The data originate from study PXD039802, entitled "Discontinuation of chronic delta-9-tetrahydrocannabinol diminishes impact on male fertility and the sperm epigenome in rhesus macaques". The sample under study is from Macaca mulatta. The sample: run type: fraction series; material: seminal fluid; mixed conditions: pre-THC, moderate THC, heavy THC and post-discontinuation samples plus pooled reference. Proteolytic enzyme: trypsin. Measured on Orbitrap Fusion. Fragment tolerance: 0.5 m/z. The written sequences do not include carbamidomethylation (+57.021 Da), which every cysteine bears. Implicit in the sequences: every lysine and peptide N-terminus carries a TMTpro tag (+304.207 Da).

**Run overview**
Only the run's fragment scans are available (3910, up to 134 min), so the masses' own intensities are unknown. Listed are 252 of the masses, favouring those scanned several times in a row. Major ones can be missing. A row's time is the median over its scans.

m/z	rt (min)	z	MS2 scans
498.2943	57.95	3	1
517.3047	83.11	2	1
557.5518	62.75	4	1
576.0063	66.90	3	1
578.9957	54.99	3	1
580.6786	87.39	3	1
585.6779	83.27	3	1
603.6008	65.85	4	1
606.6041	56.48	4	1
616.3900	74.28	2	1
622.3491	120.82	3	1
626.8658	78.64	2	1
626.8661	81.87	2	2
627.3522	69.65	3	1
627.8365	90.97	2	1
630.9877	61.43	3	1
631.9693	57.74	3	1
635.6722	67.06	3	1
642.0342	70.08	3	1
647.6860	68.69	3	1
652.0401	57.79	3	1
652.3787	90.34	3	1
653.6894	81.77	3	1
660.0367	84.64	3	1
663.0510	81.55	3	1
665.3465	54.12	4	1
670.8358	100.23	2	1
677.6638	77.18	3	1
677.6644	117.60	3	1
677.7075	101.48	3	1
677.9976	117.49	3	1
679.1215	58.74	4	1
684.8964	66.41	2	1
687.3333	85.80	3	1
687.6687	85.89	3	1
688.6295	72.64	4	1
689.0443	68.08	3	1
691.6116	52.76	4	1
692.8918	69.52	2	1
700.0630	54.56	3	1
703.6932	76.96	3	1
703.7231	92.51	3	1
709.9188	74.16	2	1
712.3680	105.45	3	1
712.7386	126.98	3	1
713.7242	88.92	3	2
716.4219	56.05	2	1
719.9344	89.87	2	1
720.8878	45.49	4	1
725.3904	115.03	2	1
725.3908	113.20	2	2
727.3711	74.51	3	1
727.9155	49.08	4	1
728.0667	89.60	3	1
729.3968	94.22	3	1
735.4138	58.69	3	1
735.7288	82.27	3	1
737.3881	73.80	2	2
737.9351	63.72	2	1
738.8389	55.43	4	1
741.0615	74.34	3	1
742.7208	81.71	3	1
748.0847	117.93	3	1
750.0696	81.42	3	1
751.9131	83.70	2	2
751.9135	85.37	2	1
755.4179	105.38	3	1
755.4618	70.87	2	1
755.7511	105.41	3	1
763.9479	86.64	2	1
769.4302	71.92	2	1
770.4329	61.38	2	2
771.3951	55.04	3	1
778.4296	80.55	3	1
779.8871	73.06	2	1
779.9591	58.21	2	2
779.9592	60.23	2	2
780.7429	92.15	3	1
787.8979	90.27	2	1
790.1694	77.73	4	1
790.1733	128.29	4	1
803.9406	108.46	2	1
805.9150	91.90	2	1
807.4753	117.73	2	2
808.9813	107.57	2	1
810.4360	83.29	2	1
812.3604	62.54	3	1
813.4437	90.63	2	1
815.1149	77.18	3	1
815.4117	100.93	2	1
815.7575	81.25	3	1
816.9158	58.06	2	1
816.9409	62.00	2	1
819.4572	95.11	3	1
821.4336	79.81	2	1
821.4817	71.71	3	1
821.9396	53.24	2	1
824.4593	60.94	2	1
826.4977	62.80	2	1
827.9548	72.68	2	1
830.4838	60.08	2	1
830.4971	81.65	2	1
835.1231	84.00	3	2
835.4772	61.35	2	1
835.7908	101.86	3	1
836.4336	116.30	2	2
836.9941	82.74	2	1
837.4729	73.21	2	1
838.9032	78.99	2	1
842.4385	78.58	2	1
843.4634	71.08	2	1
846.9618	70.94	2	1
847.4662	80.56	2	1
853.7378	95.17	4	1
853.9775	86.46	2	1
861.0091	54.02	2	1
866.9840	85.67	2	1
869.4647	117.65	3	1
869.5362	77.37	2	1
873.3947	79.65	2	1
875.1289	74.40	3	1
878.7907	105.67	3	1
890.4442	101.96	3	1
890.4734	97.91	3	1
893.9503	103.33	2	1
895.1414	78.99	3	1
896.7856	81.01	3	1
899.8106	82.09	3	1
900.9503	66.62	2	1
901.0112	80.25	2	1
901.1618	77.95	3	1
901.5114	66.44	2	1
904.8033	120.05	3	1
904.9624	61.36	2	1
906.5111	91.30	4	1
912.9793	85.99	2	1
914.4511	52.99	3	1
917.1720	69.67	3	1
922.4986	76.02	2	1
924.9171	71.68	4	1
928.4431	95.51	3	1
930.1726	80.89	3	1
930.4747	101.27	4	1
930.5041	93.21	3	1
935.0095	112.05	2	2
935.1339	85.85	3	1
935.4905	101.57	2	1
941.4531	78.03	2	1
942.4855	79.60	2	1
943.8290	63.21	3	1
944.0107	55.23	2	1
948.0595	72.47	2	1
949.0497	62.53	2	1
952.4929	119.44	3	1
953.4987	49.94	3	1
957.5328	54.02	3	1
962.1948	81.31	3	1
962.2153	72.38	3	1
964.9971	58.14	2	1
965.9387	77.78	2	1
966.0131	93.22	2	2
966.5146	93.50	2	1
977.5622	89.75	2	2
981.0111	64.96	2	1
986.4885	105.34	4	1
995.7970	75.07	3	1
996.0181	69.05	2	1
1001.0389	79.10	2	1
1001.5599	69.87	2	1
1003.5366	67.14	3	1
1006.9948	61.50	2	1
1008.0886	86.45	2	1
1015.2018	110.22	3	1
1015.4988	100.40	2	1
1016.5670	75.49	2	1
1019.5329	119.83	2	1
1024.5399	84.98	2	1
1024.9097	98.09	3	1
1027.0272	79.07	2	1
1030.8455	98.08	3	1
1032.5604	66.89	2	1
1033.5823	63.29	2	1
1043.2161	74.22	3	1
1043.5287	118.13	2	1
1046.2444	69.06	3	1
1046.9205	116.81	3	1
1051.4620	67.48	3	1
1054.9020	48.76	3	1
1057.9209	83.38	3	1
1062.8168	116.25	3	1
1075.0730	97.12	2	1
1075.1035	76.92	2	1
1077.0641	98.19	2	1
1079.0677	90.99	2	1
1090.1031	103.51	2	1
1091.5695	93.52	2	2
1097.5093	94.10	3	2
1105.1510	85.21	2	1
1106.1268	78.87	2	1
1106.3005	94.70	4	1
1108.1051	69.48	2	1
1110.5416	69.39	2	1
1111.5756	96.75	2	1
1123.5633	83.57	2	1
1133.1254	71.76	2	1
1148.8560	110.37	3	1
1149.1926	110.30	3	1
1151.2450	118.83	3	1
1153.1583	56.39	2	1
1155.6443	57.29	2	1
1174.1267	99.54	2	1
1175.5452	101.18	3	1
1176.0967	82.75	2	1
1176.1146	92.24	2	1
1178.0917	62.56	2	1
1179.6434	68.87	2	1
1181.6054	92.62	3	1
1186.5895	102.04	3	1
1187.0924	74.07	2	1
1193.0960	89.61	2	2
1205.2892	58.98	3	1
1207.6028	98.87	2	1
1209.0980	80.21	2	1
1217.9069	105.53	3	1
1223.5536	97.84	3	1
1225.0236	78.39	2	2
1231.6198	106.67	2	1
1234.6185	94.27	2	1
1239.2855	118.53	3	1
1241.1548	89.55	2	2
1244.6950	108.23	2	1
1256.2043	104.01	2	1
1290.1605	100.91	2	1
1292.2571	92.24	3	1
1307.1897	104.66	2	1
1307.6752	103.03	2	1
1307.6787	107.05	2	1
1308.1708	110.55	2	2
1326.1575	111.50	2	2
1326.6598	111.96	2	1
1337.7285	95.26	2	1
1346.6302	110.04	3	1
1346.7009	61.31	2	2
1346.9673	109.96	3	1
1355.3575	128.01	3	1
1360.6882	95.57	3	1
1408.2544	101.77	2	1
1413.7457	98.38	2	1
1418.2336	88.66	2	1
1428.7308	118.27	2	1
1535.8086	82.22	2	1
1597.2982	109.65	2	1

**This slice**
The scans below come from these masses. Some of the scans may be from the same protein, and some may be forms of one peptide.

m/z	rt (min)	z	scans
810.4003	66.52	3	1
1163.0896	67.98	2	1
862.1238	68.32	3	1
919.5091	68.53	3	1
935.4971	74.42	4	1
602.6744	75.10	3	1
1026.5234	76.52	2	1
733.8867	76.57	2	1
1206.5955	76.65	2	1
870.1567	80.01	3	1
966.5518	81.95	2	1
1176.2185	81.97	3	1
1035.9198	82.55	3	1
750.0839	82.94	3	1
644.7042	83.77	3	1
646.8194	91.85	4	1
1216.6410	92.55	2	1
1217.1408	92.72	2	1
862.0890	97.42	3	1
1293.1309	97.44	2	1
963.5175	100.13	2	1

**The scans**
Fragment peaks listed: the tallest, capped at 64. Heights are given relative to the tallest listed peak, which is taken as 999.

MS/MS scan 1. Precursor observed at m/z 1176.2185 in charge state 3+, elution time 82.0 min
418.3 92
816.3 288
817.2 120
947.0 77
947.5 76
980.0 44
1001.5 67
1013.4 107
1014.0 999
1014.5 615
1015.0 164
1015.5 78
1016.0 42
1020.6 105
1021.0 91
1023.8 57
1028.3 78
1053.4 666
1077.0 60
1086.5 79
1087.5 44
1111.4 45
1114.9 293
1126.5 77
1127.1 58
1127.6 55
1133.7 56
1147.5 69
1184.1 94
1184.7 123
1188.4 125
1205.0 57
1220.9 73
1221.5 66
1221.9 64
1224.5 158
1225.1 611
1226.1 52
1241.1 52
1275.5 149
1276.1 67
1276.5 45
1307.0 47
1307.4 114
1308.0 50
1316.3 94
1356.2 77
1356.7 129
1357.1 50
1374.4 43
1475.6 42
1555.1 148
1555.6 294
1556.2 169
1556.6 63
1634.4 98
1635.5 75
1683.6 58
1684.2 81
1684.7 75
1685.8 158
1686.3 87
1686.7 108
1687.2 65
Plausible peptides:
1. LPAQTVGDVKCDMEVSCPDGYTCCR: high
Annotation: 1555.6: y(24) 2+; 816.3: y(6); 1275.5: y(10); 1188.4: y(9); 817.2: y(6) iso1; 1307.4: y(19) 2+; 418.3: b(1); 1086.5: b(8); 1028.3: y(8); 1126.5: b(15) 2+; 1356.2: b(19) 2+; 1220.9: y(17) 2+; 1077.0: b(14) 2+; 1241.1: b(17)-H2O 2+; 1087.5: b(8) iso1; 1374.4: y(11)

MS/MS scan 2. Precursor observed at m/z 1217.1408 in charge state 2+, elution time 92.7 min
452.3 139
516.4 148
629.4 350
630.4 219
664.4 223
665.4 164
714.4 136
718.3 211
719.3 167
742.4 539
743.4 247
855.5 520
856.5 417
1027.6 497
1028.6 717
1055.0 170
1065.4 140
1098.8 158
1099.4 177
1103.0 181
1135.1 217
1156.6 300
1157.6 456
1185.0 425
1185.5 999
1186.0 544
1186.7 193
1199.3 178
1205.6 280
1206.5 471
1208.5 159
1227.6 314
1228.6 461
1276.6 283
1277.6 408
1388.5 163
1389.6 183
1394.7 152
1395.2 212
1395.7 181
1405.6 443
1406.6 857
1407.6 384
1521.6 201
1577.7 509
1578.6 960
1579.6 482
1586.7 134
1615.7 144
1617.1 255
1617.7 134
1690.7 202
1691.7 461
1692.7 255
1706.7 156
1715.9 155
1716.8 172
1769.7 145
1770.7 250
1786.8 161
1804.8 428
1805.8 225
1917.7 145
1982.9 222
Plausible peptides:
1. PGGLLLGDEAPN[Deamidated]FEANTTVGR: low
Annotation: 1578.6: y(15); 1406.6: y(13); 742.4: b(5); 855.5: b(6); 1027.6: b(8); 1579.6: y(15) iso1; 1206.5: y(11); 1691.7: y(16); 1804.8: y(17); 1277.6: y(12); 1407.6: y(13) iso1; 629.4: b(4); 1227.6: b(10); 1156.6: b(9); 1692.7: y(16) iso1; 743.4: b(5) iso1; 1805.8: y(17) iso1; 718.3: y(7); 1521.6: y(14); 1389.6: y(13)-NH3; 1716.8: b(14) iso1; 1388.5: y(13)-H2O; 1786.8: b(15) or y(17)-H2O; 1715.9: b(14); 516.4: b(3); 714.4: a(5); 1586.7: b(13)

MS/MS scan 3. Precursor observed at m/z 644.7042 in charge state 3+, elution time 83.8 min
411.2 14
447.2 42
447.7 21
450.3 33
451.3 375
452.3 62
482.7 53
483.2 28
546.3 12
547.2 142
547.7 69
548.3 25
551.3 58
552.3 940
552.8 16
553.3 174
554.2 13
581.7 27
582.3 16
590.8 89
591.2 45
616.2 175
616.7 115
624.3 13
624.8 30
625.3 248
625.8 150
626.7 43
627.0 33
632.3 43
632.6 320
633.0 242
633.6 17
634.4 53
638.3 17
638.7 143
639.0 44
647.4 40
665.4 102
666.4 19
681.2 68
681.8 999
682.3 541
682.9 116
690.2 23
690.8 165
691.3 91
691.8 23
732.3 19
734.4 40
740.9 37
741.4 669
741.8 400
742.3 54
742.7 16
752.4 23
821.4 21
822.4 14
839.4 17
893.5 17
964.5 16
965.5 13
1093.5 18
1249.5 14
Plausible peptides:
1. ALGFEAAESSLTK: very high
Annotation: 681.8: b(11)-H2O 2+; 552.3: y(2); 741.4: b(12) 2+; 451.3: y(1); 625.3: b(10)-H2O 2+; 690.8: b(11) 2+; 638.7: parent-H2O 3+; 665.4: y(3); 590.8: b(9) 2+; 452.3: y(1) iso1; 482.7: b(7) 2+; 634.4: b(10) 2+; 447.2: b(6) 2+; 647.4: y(3)-H2O; 734.4: y(4)-H2O; 581.7: b(9)-H2O 2+; 752.4: y(4); 666.4: y(3) iso1; 893.5: b(6); 964.5: b(7)

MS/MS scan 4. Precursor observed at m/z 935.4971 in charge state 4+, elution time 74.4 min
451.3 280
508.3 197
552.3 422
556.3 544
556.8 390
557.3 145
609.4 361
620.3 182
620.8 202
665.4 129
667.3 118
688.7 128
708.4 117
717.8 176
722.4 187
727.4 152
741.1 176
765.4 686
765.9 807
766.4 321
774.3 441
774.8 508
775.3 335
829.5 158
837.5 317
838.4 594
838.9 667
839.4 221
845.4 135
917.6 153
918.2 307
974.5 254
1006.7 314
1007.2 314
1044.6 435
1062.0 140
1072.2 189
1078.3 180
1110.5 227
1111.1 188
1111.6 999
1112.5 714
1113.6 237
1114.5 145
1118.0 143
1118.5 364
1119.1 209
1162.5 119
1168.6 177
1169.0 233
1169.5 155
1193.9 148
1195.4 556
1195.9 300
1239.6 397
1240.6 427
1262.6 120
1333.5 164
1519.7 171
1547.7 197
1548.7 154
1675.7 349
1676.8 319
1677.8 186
Plausible peptides:
1. VAQLEEQCQEPCKDTVQIHDITGK: very high
Annotation: 1044.6: b(21) 3+; 1239.6: y(16) 2+; 609.4: y(3); 837.5: y(5); 1006.7: b(20) 3+; 451.3: y(1); 974.5: y(6) or b(6); 1110.5: y(14) 2+; 508.3: y(2); 722.4: y(4); 741.1: y(14) 3+; 1519.7: b(10); 1062.0: y(13) 2+; 845.4: b(5); 1262.6: b(8) or b(16) 2+; 1162.5: b(14) 2+; 708.4: y(10) 2+ or y(13) 3+

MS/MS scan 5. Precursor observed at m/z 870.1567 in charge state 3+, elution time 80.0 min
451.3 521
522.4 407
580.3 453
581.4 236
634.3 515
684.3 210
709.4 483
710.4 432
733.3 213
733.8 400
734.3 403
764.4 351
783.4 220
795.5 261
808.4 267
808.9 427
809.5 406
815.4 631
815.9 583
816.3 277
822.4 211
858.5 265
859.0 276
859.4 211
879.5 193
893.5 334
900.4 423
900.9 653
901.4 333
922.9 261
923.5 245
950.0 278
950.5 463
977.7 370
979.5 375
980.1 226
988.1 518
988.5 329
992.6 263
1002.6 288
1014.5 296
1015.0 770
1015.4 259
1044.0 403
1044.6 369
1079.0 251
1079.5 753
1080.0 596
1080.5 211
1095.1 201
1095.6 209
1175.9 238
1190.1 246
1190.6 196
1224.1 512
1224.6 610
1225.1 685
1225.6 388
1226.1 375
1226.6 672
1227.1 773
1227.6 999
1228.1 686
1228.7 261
Plausible peptides:
1. DVDAAYMNKVELEAK: high
Annotation: 1079.5: b(14) 2+; 451.3: y(1); 988.1: y(12) 2+; 634.3: b(3); 808.9: b(9) 2+; 522.4: y(2); 1044.0: b(13) 2+; 979.5: b(12) 2+; 764.4: y(4); 893.5: y(5); 858.5: b(10) 2+; 992.6: y(6); 922.9: b(11) 2+; 1095.6: y(14) 2+

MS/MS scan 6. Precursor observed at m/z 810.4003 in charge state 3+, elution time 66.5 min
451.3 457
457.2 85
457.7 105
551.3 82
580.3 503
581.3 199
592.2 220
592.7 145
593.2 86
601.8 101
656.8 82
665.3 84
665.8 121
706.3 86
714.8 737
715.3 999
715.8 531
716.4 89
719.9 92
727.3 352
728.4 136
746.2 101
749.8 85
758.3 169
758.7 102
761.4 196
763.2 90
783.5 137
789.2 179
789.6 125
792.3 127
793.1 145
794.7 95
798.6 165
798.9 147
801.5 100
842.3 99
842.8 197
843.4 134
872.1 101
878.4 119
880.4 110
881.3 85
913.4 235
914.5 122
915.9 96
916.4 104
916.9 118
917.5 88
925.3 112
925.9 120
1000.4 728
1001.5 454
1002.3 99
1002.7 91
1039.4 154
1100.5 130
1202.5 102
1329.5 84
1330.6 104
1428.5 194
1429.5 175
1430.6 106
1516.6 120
Plausible peptides:
1. GTCEQGTYQVSWM[Oxidation]EK via the M+1 peak: low
2. GTCEQ[Deamidated]GTYQVSWM[Oxidation]EK: low
The extra dalton could be deamidation or an isotope peak.
Annotation (best match): 715.3: b(10) 2+; 1000.4: y(5); 580.3: y(2); 451.3: y(1); 1001.5: y(5) iso1; 727.3: y(3); 913.4: y(4); 592.2: b(8)-H2O 2+; 581.3: y(2) iso1; 1428.5: b(10); 1429.5: b(10) iso1; 758.3: b(11) 2+; 728.4: y(3) iso1; 914.5: y(4) iso1; 925.3: b(13) 2+; 880.4: b(5); 746.2: y(9) 2+; 842.3: b(12)-H2O 2+; 915.9: b(13)-H2O 2+; 457.2: y(4) 2+; 665.3: b(9) 2+; 1329.5: b(9)

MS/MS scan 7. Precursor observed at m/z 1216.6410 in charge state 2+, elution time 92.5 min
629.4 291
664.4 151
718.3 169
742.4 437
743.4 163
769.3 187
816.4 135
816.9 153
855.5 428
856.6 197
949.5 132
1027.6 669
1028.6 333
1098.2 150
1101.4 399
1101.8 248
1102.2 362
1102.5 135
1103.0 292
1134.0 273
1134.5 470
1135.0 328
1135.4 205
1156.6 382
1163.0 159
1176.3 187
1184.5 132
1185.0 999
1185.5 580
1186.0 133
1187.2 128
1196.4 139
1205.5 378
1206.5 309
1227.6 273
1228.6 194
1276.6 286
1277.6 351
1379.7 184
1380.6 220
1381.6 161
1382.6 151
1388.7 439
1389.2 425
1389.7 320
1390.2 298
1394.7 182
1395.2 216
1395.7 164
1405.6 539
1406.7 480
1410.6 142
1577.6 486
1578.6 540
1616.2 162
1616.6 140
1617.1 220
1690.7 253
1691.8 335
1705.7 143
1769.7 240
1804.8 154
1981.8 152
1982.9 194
Plausible peptides:
1. PGGLLLGDEAPNFEANTTVGR: high
Annotation: 1027.6: b(8); 1578.6: y(15) iso1; 1405.6: y(13); 1577.6: y(15); 1406.7: y(13) iso1; 742.4: b(5); 855.5: b(6); 1156.6: b(9); 1205.5: y(11); 1028.6: b(8) iso1; 1206.5: y(11) iso1; 629.4: b(4); 1276.6: y(12); 1227.6: b(10); 1690.7: y(16); 856.6: b(6) iso1; 1228.6: b(10) iso1; 718.3: y(7); 743.4: b(5) iso1

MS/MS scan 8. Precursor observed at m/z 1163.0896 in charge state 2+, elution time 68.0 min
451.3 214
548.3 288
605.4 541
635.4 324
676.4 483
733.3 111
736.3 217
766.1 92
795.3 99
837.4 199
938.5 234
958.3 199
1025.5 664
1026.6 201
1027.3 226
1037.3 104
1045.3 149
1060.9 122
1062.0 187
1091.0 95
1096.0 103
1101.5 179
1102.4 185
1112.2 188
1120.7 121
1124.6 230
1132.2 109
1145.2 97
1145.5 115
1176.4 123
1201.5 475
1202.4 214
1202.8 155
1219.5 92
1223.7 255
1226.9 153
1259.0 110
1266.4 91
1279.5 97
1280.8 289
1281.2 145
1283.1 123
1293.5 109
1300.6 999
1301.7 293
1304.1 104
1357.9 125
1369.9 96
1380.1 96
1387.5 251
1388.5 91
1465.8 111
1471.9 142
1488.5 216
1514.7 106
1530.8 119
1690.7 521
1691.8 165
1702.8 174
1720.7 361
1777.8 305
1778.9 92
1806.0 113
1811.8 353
Plausible peptides:
1. SQDCYSGVVSTTMGPK: very high
Annotation: 1300.6: b(9); 1025.5: y(7); 605.4: y(3); 1690.7: y(13); 1201.5: b(8); 1720.7: b(13); 635.4: b(3); 1777.8: b(14); 1301.7: b(9) iso1; 1280.8: y(10); 548.3: y(2); 1223.7: y(9); 1387.5: b(10); 938.5: y(6); 1124.6: y(8); 1027.3: b(6)-H2O; 736.3: y(4); 1488.5: b(11); 1202.4: b(8) iso1; 451.3: y(1); 1026.6: y(7) iso1; 837.4: y(5); 958.3: b(5); 1102.4: b(7); 1691.8: y(13) iso1; 1045.3: b(6); 1530.8: y(12); 795.3: b(4); 1778.9: b(14) iso1; 766.1: y(12) 2+; 1388.5: b(10) iso1

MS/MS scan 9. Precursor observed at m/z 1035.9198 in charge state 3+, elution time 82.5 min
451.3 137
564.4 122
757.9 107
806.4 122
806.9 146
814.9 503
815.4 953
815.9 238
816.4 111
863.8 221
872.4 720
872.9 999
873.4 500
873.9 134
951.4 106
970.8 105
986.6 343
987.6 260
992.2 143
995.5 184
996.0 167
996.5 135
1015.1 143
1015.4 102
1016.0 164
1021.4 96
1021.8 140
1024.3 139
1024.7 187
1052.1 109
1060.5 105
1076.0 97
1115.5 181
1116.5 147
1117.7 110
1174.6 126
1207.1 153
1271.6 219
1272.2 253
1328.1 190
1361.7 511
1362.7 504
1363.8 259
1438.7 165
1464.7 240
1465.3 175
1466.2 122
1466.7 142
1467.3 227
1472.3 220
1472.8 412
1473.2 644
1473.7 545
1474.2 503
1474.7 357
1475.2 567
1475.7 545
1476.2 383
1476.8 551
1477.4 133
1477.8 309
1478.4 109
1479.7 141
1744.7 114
Plausible peptides: unassigned

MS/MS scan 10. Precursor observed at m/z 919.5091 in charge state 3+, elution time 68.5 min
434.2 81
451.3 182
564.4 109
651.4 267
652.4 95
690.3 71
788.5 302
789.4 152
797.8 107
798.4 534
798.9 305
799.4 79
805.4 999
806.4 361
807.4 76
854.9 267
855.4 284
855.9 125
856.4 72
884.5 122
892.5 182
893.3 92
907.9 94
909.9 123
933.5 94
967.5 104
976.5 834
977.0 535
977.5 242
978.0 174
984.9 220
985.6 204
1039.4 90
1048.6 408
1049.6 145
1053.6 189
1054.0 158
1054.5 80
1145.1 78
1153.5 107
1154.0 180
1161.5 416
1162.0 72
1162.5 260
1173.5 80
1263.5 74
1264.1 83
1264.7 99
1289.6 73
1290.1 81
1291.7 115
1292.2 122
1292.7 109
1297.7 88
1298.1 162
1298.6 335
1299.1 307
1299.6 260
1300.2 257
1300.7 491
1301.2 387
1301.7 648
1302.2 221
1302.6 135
Plausible peptides:
1. EQQDSPGDKDFLHSLK: very high
Annotation: 805.4: b(4); 976.5: y(12) 2+; 798.4: y(8) 2+; 1161.5: b(8); 1048.6: y(6); 806.4: b(4) iso1; 788.5: y(4); 855.4: b(10) 2+; 651.4: y(3); 984.9: b(12) 2+; 1053.6: b(13) 2+; 892.5: b(5); 451.3: y(1); 1154.0: b(15) 2+; 789.4: y(4) iso1; 1049.6: y(6) iso1; 884.5: y(10) 2+ or y(5)-NH3; 564.4: y(2); 797.8: b(9) 2+; 652.4: y(3) iso1; 933.5: y(11) 2+; 893.3: b(5) iso1; 434.2: b(1); 1162.0: y(15) 2+; 690.3: b(3)

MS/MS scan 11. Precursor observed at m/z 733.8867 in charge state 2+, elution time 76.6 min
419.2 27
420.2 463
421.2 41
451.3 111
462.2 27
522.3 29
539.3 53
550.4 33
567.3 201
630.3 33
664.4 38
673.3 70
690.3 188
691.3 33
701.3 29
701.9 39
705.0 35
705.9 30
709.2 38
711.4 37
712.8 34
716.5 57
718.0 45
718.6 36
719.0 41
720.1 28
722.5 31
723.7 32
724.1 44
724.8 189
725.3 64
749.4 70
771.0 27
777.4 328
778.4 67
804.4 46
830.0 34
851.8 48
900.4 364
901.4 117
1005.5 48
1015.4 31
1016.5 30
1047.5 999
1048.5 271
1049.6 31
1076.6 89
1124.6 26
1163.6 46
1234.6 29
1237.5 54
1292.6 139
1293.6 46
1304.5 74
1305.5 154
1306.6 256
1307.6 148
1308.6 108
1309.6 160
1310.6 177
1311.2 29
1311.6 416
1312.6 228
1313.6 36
Plausible peptides:
1. DFPLPMASER: very high
Annotation: 1047.5: y(9); 420.2: b(1); 900.4: y(8); 777.4: b(4); 1048.5: y(9) iso1; 567.3: b(2); 724.8: parent-H2O 2+; 690.3: y(6); 1292.6: b(9); 901.4: y(8) iso1; 1076.6: b(7); 673.3: y(6)-NH3; 749.4: a(4); 778.4: b(4) iso1; 539.3: a(2); 1005.5: b(6); 1163.6: b(8); 1293.6: b(9) iso1; 421.2: b(1) iso1; 664.4: b(3); 691.3: y(6) iso1; 462.2: y(4)

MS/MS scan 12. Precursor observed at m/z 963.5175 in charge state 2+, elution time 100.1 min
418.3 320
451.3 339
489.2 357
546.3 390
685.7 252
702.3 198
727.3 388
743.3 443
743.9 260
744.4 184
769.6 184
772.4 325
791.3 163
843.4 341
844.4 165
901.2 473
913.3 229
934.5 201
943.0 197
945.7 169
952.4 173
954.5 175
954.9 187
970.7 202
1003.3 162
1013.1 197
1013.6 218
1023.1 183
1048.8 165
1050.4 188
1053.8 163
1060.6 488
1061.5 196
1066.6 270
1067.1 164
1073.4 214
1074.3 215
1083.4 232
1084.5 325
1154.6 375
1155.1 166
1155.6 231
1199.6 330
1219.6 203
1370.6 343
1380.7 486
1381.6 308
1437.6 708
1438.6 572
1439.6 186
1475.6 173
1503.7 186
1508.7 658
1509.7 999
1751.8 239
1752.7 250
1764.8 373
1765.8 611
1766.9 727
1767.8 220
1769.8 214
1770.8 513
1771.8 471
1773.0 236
Plausible peptides:
1. LAGPEAGLGEYLFER: very high
Annotation: 1437.6: y(13); 1508.7: y(14); 1438.6: y(13) iso1; 1380.7: y(12); 546.3: b(3); 727.3: y(5); 1154.6: y(10); 489.2: b(2); 843.4: b(6); 451.3: y(3); 1199.6: b(10); 772.4: b(5); 418.3: b(1); 1381.6: y(12) iso1; 1752.7: b(14) iso1; 1751.8: b(14); 1083.4: y(9); 913.3: y(7); 1013.6: b(8); 954.5: parent-H2O 2+; 844.4: b(6) iso1

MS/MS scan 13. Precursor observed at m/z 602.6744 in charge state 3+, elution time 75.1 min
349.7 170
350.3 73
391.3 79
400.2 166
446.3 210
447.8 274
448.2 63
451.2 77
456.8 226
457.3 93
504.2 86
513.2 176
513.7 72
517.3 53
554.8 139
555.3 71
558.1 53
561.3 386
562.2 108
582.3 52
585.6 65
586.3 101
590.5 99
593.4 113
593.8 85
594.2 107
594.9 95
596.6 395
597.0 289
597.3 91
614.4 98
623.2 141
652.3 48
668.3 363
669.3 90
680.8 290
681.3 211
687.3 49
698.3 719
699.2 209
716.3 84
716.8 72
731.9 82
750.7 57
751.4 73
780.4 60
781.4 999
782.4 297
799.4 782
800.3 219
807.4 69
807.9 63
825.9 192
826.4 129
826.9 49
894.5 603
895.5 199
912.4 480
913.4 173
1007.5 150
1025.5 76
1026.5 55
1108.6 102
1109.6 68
Plausible peptides:
1. YEALILTHDASIR: very high
Annotation: 781.4: b(4); 799.4: y(7); 698.3: y(6); 894.5: b(5); 912.4: y(8); 596.6: parent-H2O 3+; 561.3: y(5); 668.3: b(3); 782.4: b(4) iso1; 680.8: b(9) 2+; 447.8: y(8)-H2O 2+ or b(5) 2+; 456.8: y(8) 2+; 800.3: y(7) iso1; 446.3: y(4); 699.2: y(6) iso1; 895.5: b(5) iso1; 513.2: y(9) 2+; 913.4: y(8) iso1; 349.7: y(6) 2+; 400.2: y(7) 2+; 1007.5: b(6); 623.2: b(8) 2+; 554.8: b(7) 2+; 562.2: y(5) iso1; 1108.6: b(7); 614.4: b(8)-H2O 2+; 597.3: b(2); 669.3: b(3) iso1; 504.2: b(6) 2+ or y(9)-H2O 2+; 716.3: b(10) 2+; 1025.5: y(9); 807.4: b(12)-H2O 2+; 1109.6: b(7) iso1; 1026.5: y(9) iso1

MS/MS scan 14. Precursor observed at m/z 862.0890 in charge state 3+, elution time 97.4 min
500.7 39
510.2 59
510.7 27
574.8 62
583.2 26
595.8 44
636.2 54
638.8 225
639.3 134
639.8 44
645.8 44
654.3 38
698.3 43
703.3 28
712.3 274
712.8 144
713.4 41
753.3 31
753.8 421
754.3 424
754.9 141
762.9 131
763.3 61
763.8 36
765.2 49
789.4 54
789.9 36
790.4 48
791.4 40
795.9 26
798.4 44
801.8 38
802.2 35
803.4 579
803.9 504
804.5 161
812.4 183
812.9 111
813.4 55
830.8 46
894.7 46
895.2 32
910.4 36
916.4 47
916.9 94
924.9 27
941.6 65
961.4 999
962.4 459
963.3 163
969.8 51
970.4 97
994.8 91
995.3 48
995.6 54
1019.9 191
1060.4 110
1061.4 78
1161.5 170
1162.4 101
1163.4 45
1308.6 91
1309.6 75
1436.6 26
Plausible peptides:
1. DSFHLDEQFTVPVEMMQAR: very high
Annotation: 961.4: y(8); 803.4: b(11)-H2O 2+; 962.4: y(8) iso1; 753.8: b(10)-H2O 2+; 712.3: b(9) 2+; 638.8: b(8) 2+; 812.4: b(11) 2+; 1161.5: y(10); 762.9: b(10) 2+; 1060.4: y(9); 1162.4: y(10) iso1; 1308.6: y(11); 1061.4: y(9) iso1; 1309.6: y(11) iso1; 574.8: b(7) 2+; 510.2: b(6) 2+; 636.2: y(5); 765.2: y(6); 654.3: b(3); 910.4: b(13) 2+; 1436.6: y(12)

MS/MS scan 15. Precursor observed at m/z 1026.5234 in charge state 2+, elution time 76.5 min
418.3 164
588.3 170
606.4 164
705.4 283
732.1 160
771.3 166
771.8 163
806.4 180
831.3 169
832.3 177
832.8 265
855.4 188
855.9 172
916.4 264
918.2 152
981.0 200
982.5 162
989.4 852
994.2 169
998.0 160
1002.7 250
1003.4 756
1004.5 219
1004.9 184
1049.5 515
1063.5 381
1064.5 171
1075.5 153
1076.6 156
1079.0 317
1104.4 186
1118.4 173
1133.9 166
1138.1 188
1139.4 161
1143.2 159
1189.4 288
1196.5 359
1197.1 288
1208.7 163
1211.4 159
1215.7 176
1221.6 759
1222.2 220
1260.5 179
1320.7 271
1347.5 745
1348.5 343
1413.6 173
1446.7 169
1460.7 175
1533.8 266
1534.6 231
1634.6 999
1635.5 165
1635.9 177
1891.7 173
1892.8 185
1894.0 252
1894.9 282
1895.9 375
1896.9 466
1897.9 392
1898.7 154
Plausible peptides:
1. LSSVTAADTAVYYCAR: very high
Annotation: 1634.6: y(15); 1221.6: b(10); 1003.4: y(8); 1049.5: b(8); 1189.4: y(10); 1320.7: b(11); 1004.5: y(8) iso1; 1260.5: y(11); 1460.7: y(13); 1118.4: y(9); 831.3: y(6); 1635.5: y(15) iso1; 418.3: b(1); 732.1: y(5)

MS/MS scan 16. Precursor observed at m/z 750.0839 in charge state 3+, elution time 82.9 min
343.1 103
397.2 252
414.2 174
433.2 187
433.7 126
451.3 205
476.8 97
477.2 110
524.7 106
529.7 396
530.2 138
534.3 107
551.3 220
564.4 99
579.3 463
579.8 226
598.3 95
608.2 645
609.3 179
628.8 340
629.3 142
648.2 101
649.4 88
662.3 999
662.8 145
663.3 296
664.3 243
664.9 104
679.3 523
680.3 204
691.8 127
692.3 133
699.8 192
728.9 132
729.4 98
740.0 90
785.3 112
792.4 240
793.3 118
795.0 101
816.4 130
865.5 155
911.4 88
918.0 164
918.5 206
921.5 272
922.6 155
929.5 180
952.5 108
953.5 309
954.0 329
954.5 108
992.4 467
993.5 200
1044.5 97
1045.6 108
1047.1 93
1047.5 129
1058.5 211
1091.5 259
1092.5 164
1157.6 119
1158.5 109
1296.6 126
Plausible peptides:
1. TQQPGLEVVAEIAGHAPAR: very high
Annotation: 662.3: b(3); 608.2: y(6); 679.3: y(7); 992.4: y(10); 579.3: b(8) 2+; 529.7: y(16) 3+ or b(7) 2+; 628.8: b(9) 2+; 953.5: b(16) 2+; 921.5: y(9); 1091.5: y(11); 397.2: y(4)-NH3 or y(8) 2+; 792.4: y(8); 551.3: y(5); 1058.5: b(7); 680.3: y(7) iso1; 993.5: y(10) iso1; 929.5: b(6); 609.3: y(6) iso1; 414.2: y(4); 1092.5: y(11) iso1; 918.0: b(15) 2+; 922.6: y(9) iso1; 728.9: b(11) 2+; 816.4: b(5); 1157.6: b(8); 793.3: y(8) iso1; 1158.5: b(8) iso1; 534.3: b(2); 664.9: b(10) 2+; 343.1: y(3); 911.4: b(6)-H2O

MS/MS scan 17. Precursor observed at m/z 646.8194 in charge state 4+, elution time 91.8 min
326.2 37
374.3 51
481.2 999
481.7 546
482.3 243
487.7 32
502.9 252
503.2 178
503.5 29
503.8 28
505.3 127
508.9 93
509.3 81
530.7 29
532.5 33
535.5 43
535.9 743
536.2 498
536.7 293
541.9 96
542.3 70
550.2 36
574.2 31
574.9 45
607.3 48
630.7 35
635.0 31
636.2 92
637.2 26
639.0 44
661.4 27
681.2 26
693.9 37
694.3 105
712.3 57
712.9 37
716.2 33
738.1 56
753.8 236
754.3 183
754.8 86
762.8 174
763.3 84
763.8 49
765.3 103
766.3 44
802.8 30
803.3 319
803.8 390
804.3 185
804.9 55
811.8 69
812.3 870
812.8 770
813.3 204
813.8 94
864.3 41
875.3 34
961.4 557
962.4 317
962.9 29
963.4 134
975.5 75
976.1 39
The same neutral mass as scan 14, at another charge, but 6 min earlier. Shared peaks include scan 14's b(9) 2+, b(10) 2+, b(11) 2+, y(5), y(6) and y(8).
Plausible peptides:
1. DSFHLDEQFTVPVEMMQAR: very high
Annotation: 481.2: y(8) 2+; 812.3: b(11) 2+; 961.4: y(8); 803.3: b(11)-H2O 2+; 962.4: y(8) iso1; 753.8: b(10)-H2O 2+; 762.8: b(10) 2+; 505.3: y(4); 765.3: y(6); 636.2: y(5); 712.3: b(9) 2+; 374.3: y(3); 766.3: y(6) iso1; 864.3: y(7); 530.7: y(9) 2+; 637.2: y(5) iso1

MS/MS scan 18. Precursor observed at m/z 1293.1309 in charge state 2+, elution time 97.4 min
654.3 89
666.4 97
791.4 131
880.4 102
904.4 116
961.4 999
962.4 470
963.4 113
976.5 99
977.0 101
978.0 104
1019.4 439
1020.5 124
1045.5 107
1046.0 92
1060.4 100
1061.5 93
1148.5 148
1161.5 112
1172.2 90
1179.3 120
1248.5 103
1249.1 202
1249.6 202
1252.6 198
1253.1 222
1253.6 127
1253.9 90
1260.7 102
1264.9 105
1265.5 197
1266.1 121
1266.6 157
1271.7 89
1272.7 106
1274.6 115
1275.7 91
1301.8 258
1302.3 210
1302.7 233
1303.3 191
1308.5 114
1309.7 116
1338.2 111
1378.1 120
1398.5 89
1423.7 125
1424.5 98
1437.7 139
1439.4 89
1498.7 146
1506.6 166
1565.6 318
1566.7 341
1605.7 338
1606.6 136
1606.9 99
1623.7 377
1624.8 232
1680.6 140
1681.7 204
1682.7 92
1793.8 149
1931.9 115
Plausible peptides:
1. DSFHLDEQFTVPVEMMQAR via the M+1 peak: very high
Annotation: 961.4: y(8); 962.4: y(8) iso1; 1019.4: b(6); 1623.7: b(11); 1566.7: y(13) iso1; 1605.7: b(11)-H2O; 1565.6: y(13); 1624.8: b(11) iso1; 1506.6: b(10)-H2O; 1793.8: y(15); 1148.5: b(7); 1680.6: y(14); 1606.6: b(11)-H2O iso1; 791.4: b(4); 1423.7: b(9); 1020.5: b(6) iso1; 1309.7: y(11) iso1; 904.4: b(5); 1931.9: b(14)-NH3; 1308.5: y(11); 1161.5: y(10); 1248.5: a(8); 1060.4: y(9); 1424.5: b(9) iso1; 654.3: b(3)

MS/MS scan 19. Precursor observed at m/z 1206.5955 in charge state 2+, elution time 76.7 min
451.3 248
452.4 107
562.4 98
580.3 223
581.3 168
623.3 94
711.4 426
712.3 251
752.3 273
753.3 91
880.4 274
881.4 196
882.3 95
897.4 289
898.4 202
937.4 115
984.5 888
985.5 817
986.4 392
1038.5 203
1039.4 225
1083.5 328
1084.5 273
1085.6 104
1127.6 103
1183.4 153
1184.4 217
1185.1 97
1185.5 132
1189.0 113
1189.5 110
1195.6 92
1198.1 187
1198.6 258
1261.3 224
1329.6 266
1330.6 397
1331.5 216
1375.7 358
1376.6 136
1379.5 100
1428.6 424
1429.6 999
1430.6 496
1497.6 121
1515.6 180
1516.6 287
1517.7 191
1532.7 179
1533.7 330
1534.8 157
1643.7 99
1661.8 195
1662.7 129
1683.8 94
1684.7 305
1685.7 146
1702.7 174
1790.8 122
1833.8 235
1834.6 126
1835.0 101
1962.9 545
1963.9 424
Plausible peptides:
1. GTCEQGTYQVSWMEK: very high
Annotation: 984.5: y(5); 711.4: y(3); 1428.6: b(10); 1083.5: y(6); 1684.7: b(12)-NH3; 897.4: y(4); 880.4: b(5); 752.3: b(4); 1084.5: y(6) iso1; 1329.6: b(9); 712.3: y(3) iso1; 451.3: y(1); 580.3: y(2); 1038.5: b(7); 898.4: y(4) iso1; 881.4: b(5) iso1; 1515.6: b(11); 1532.7: y(10); 1183.4: b(8)-H2O; 1685.7: b(12)-NH3 iso1; 1497.6: b(11)-H2O; 937.4: b(6); 1643.7: y(11)-NH3; 562.4: y(2)-H2O; 623.3: b(3); 1683.8: b(12)-H2O; 753.3: b(4) iso1

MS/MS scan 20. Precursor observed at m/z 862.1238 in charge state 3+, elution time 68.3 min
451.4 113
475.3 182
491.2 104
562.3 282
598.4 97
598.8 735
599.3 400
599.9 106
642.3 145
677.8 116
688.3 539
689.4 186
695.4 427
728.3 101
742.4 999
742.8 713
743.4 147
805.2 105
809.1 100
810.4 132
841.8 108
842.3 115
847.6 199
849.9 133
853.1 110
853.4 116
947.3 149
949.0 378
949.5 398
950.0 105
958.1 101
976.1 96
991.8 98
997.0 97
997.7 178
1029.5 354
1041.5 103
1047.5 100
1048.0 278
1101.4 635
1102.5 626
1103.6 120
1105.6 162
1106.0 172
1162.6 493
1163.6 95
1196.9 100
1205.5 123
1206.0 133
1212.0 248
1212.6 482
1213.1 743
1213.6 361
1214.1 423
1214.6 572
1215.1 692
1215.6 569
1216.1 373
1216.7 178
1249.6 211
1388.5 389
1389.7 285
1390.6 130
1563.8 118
Plausible peptides:
1. WTGKDSAEPNSDLAESIR: very high
Annotation: 742.4: b(8) 2+; 598.8: b(5) 2+; 1101.4: y(10); 688.3: y(6); 1388.5: y(13); 949.0: b(12) 2+; 1389.7: y(13) iso1; 1048.0: y(17) 2+; 689.4: y(6) iso1; 1106.0: b(15) 2+; 642.3: b(6) 2+ or y(12)-H2O 2+; 1206.0: b(17) 2+; 677.8: b(7) 2+; 491.2: b(1); 1041.5: b(14) 2+

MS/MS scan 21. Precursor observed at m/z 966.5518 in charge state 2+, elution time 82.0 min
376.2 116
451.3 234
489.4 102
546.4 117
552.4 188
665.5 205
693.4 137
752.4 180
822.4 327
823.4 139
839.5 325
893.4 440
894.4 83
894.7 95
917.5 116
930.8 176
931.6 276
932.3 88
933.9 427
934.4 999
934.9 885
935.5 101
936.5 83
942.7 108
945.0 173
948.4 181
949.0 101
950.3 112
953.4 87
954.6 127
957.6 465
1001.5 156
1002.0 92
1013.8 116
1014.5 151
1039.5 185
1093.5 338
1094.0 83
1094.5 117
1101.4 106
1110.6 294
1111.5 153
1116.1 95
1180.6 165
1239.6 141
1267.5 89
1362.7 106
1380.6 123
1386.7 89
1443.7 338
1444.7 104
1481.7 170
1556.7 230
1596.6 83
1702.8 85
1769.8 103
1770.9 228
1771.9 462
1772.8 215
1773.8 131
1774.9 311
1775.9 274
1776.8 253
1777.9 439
The same neutral mass as scan 3, in a different charge state, but 2 min earlier. Recurring here: that scan's b(6), y(1), y(2), y(3) and y(4).
Plausible peptides:
1. ALGFEAAESSLTK: very high
Annotation: 957.6: parent-H2O 2+; 893.4: b(6); 1093.5: b(8); 1443.7: y(11); 822.4: b(5); 839.5: y(5); 1110.6: y(8); 451.3: y(1); 1556.7: y(12); 665.5: y(3); 552.4: y(2); 1039.5: y(7); 752.4: y(4); 1481.7: b(12); 1180.6: b(9); 1111.5: y(8) iso1; 1239.6: y(9); 823.4: b(5) iso1; 693.4: b(4); 1380.6: b(11); 546.4: b(3); 376.2: b(1); 1362.7: b(11)-H2O; 1444.7: y(11) iso1; 489.4: b(2); 1386.7: y(10); 1267.5: b(10); 894.4: b(6) iso1

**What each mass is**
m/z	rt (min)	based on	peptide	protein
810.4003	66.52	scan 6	GTCEQGTYQVSWM[Oxidation]EK via the M+1 peak (uncertain)	GRN
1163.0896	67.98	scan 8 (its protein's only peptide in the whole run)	SQDCYSGVVSTTMGPK	PINLYP (rests on one peptide)
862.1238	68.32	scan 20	WTGKDSAEPNSDLAESIR	SOD3
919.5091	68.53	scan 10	EQQDSPGDKDFLHSLK	SERPINF2
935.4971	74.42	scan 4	VAQLEEQCQEPCKDTVQIHDITGK	Fibrinogen gamma chain (F6UYY8)
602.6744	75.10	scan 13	YEALILTHDASIR	Fibrinogen gamma chain (F6UYY8)
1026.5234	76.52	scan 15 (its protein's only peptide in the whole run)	LSSVTAADTAVYYCAR	Ig-like domain-containing protein (A0A5F7ZS87) (rests on one peptide)
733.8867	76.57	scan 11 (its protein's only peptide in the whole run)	DFPLPMASER	SPINK8 (rests on one peptide)
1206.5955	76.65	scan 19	GTCEQGTYQVSWMEK	GRN
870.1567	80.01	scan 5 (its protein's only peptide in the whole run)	DVDAAYMNKVELEAK	KRT5 of Homo sapiens (or a close relative), a contaminant (rests on one peptide)
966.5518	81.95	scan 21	ALGFEAAESSLTK	BPIFB1
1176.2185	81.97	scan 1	LPAQTVGDVKCDMEVSCPDGYTCCR	GRN
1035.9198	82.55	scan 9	unknown	-
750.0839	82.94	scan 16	TQQPGLEVVAEIAGHAPAR	MAN1C1
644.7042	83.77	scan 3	ALGFEAAESSLTK	BPIFB1
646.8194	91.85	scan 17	DSFHLDEQFTVPVEMMQAR	SERPINF2
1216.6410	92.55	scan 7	PGGLLLGDEAPNFEANTTVGR	PRDX6
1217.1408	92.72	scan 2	PGGLLLGDEAPN[Deamidated]FEANTTVGR (uncertain)	PRDX6, if the peptide is right
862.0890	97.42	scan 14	DSFHLDEQFTVPVEMMQAR	SERPINF2
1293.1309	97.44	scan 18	DSFHLDEQFTVPVEMMQAR via the M+1 peak	SERPINF2
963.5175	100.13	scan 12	LAGPEAGLGEYLFER	FTL

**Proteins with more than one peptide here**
- Scans 1, 6 and 19: 2 peptides of Progranulin (GRN, F7HAN1). These scans cover residues 274-298 and 333-347 of its 593 residues.
- Scans 4 and 13: 2 peptides of Fibrinogen gamma chain (EGK_16177, F6UYY8). These scans cover residues 122-134 and 154-177 of its 453 residues.
- Scans 10, 14, 17 and 18: 2 peptides of Serpin family F member 2 (SERPINF2, F7BTD3). These scans cover residues 356-374 and 549-564 of its 594 residues.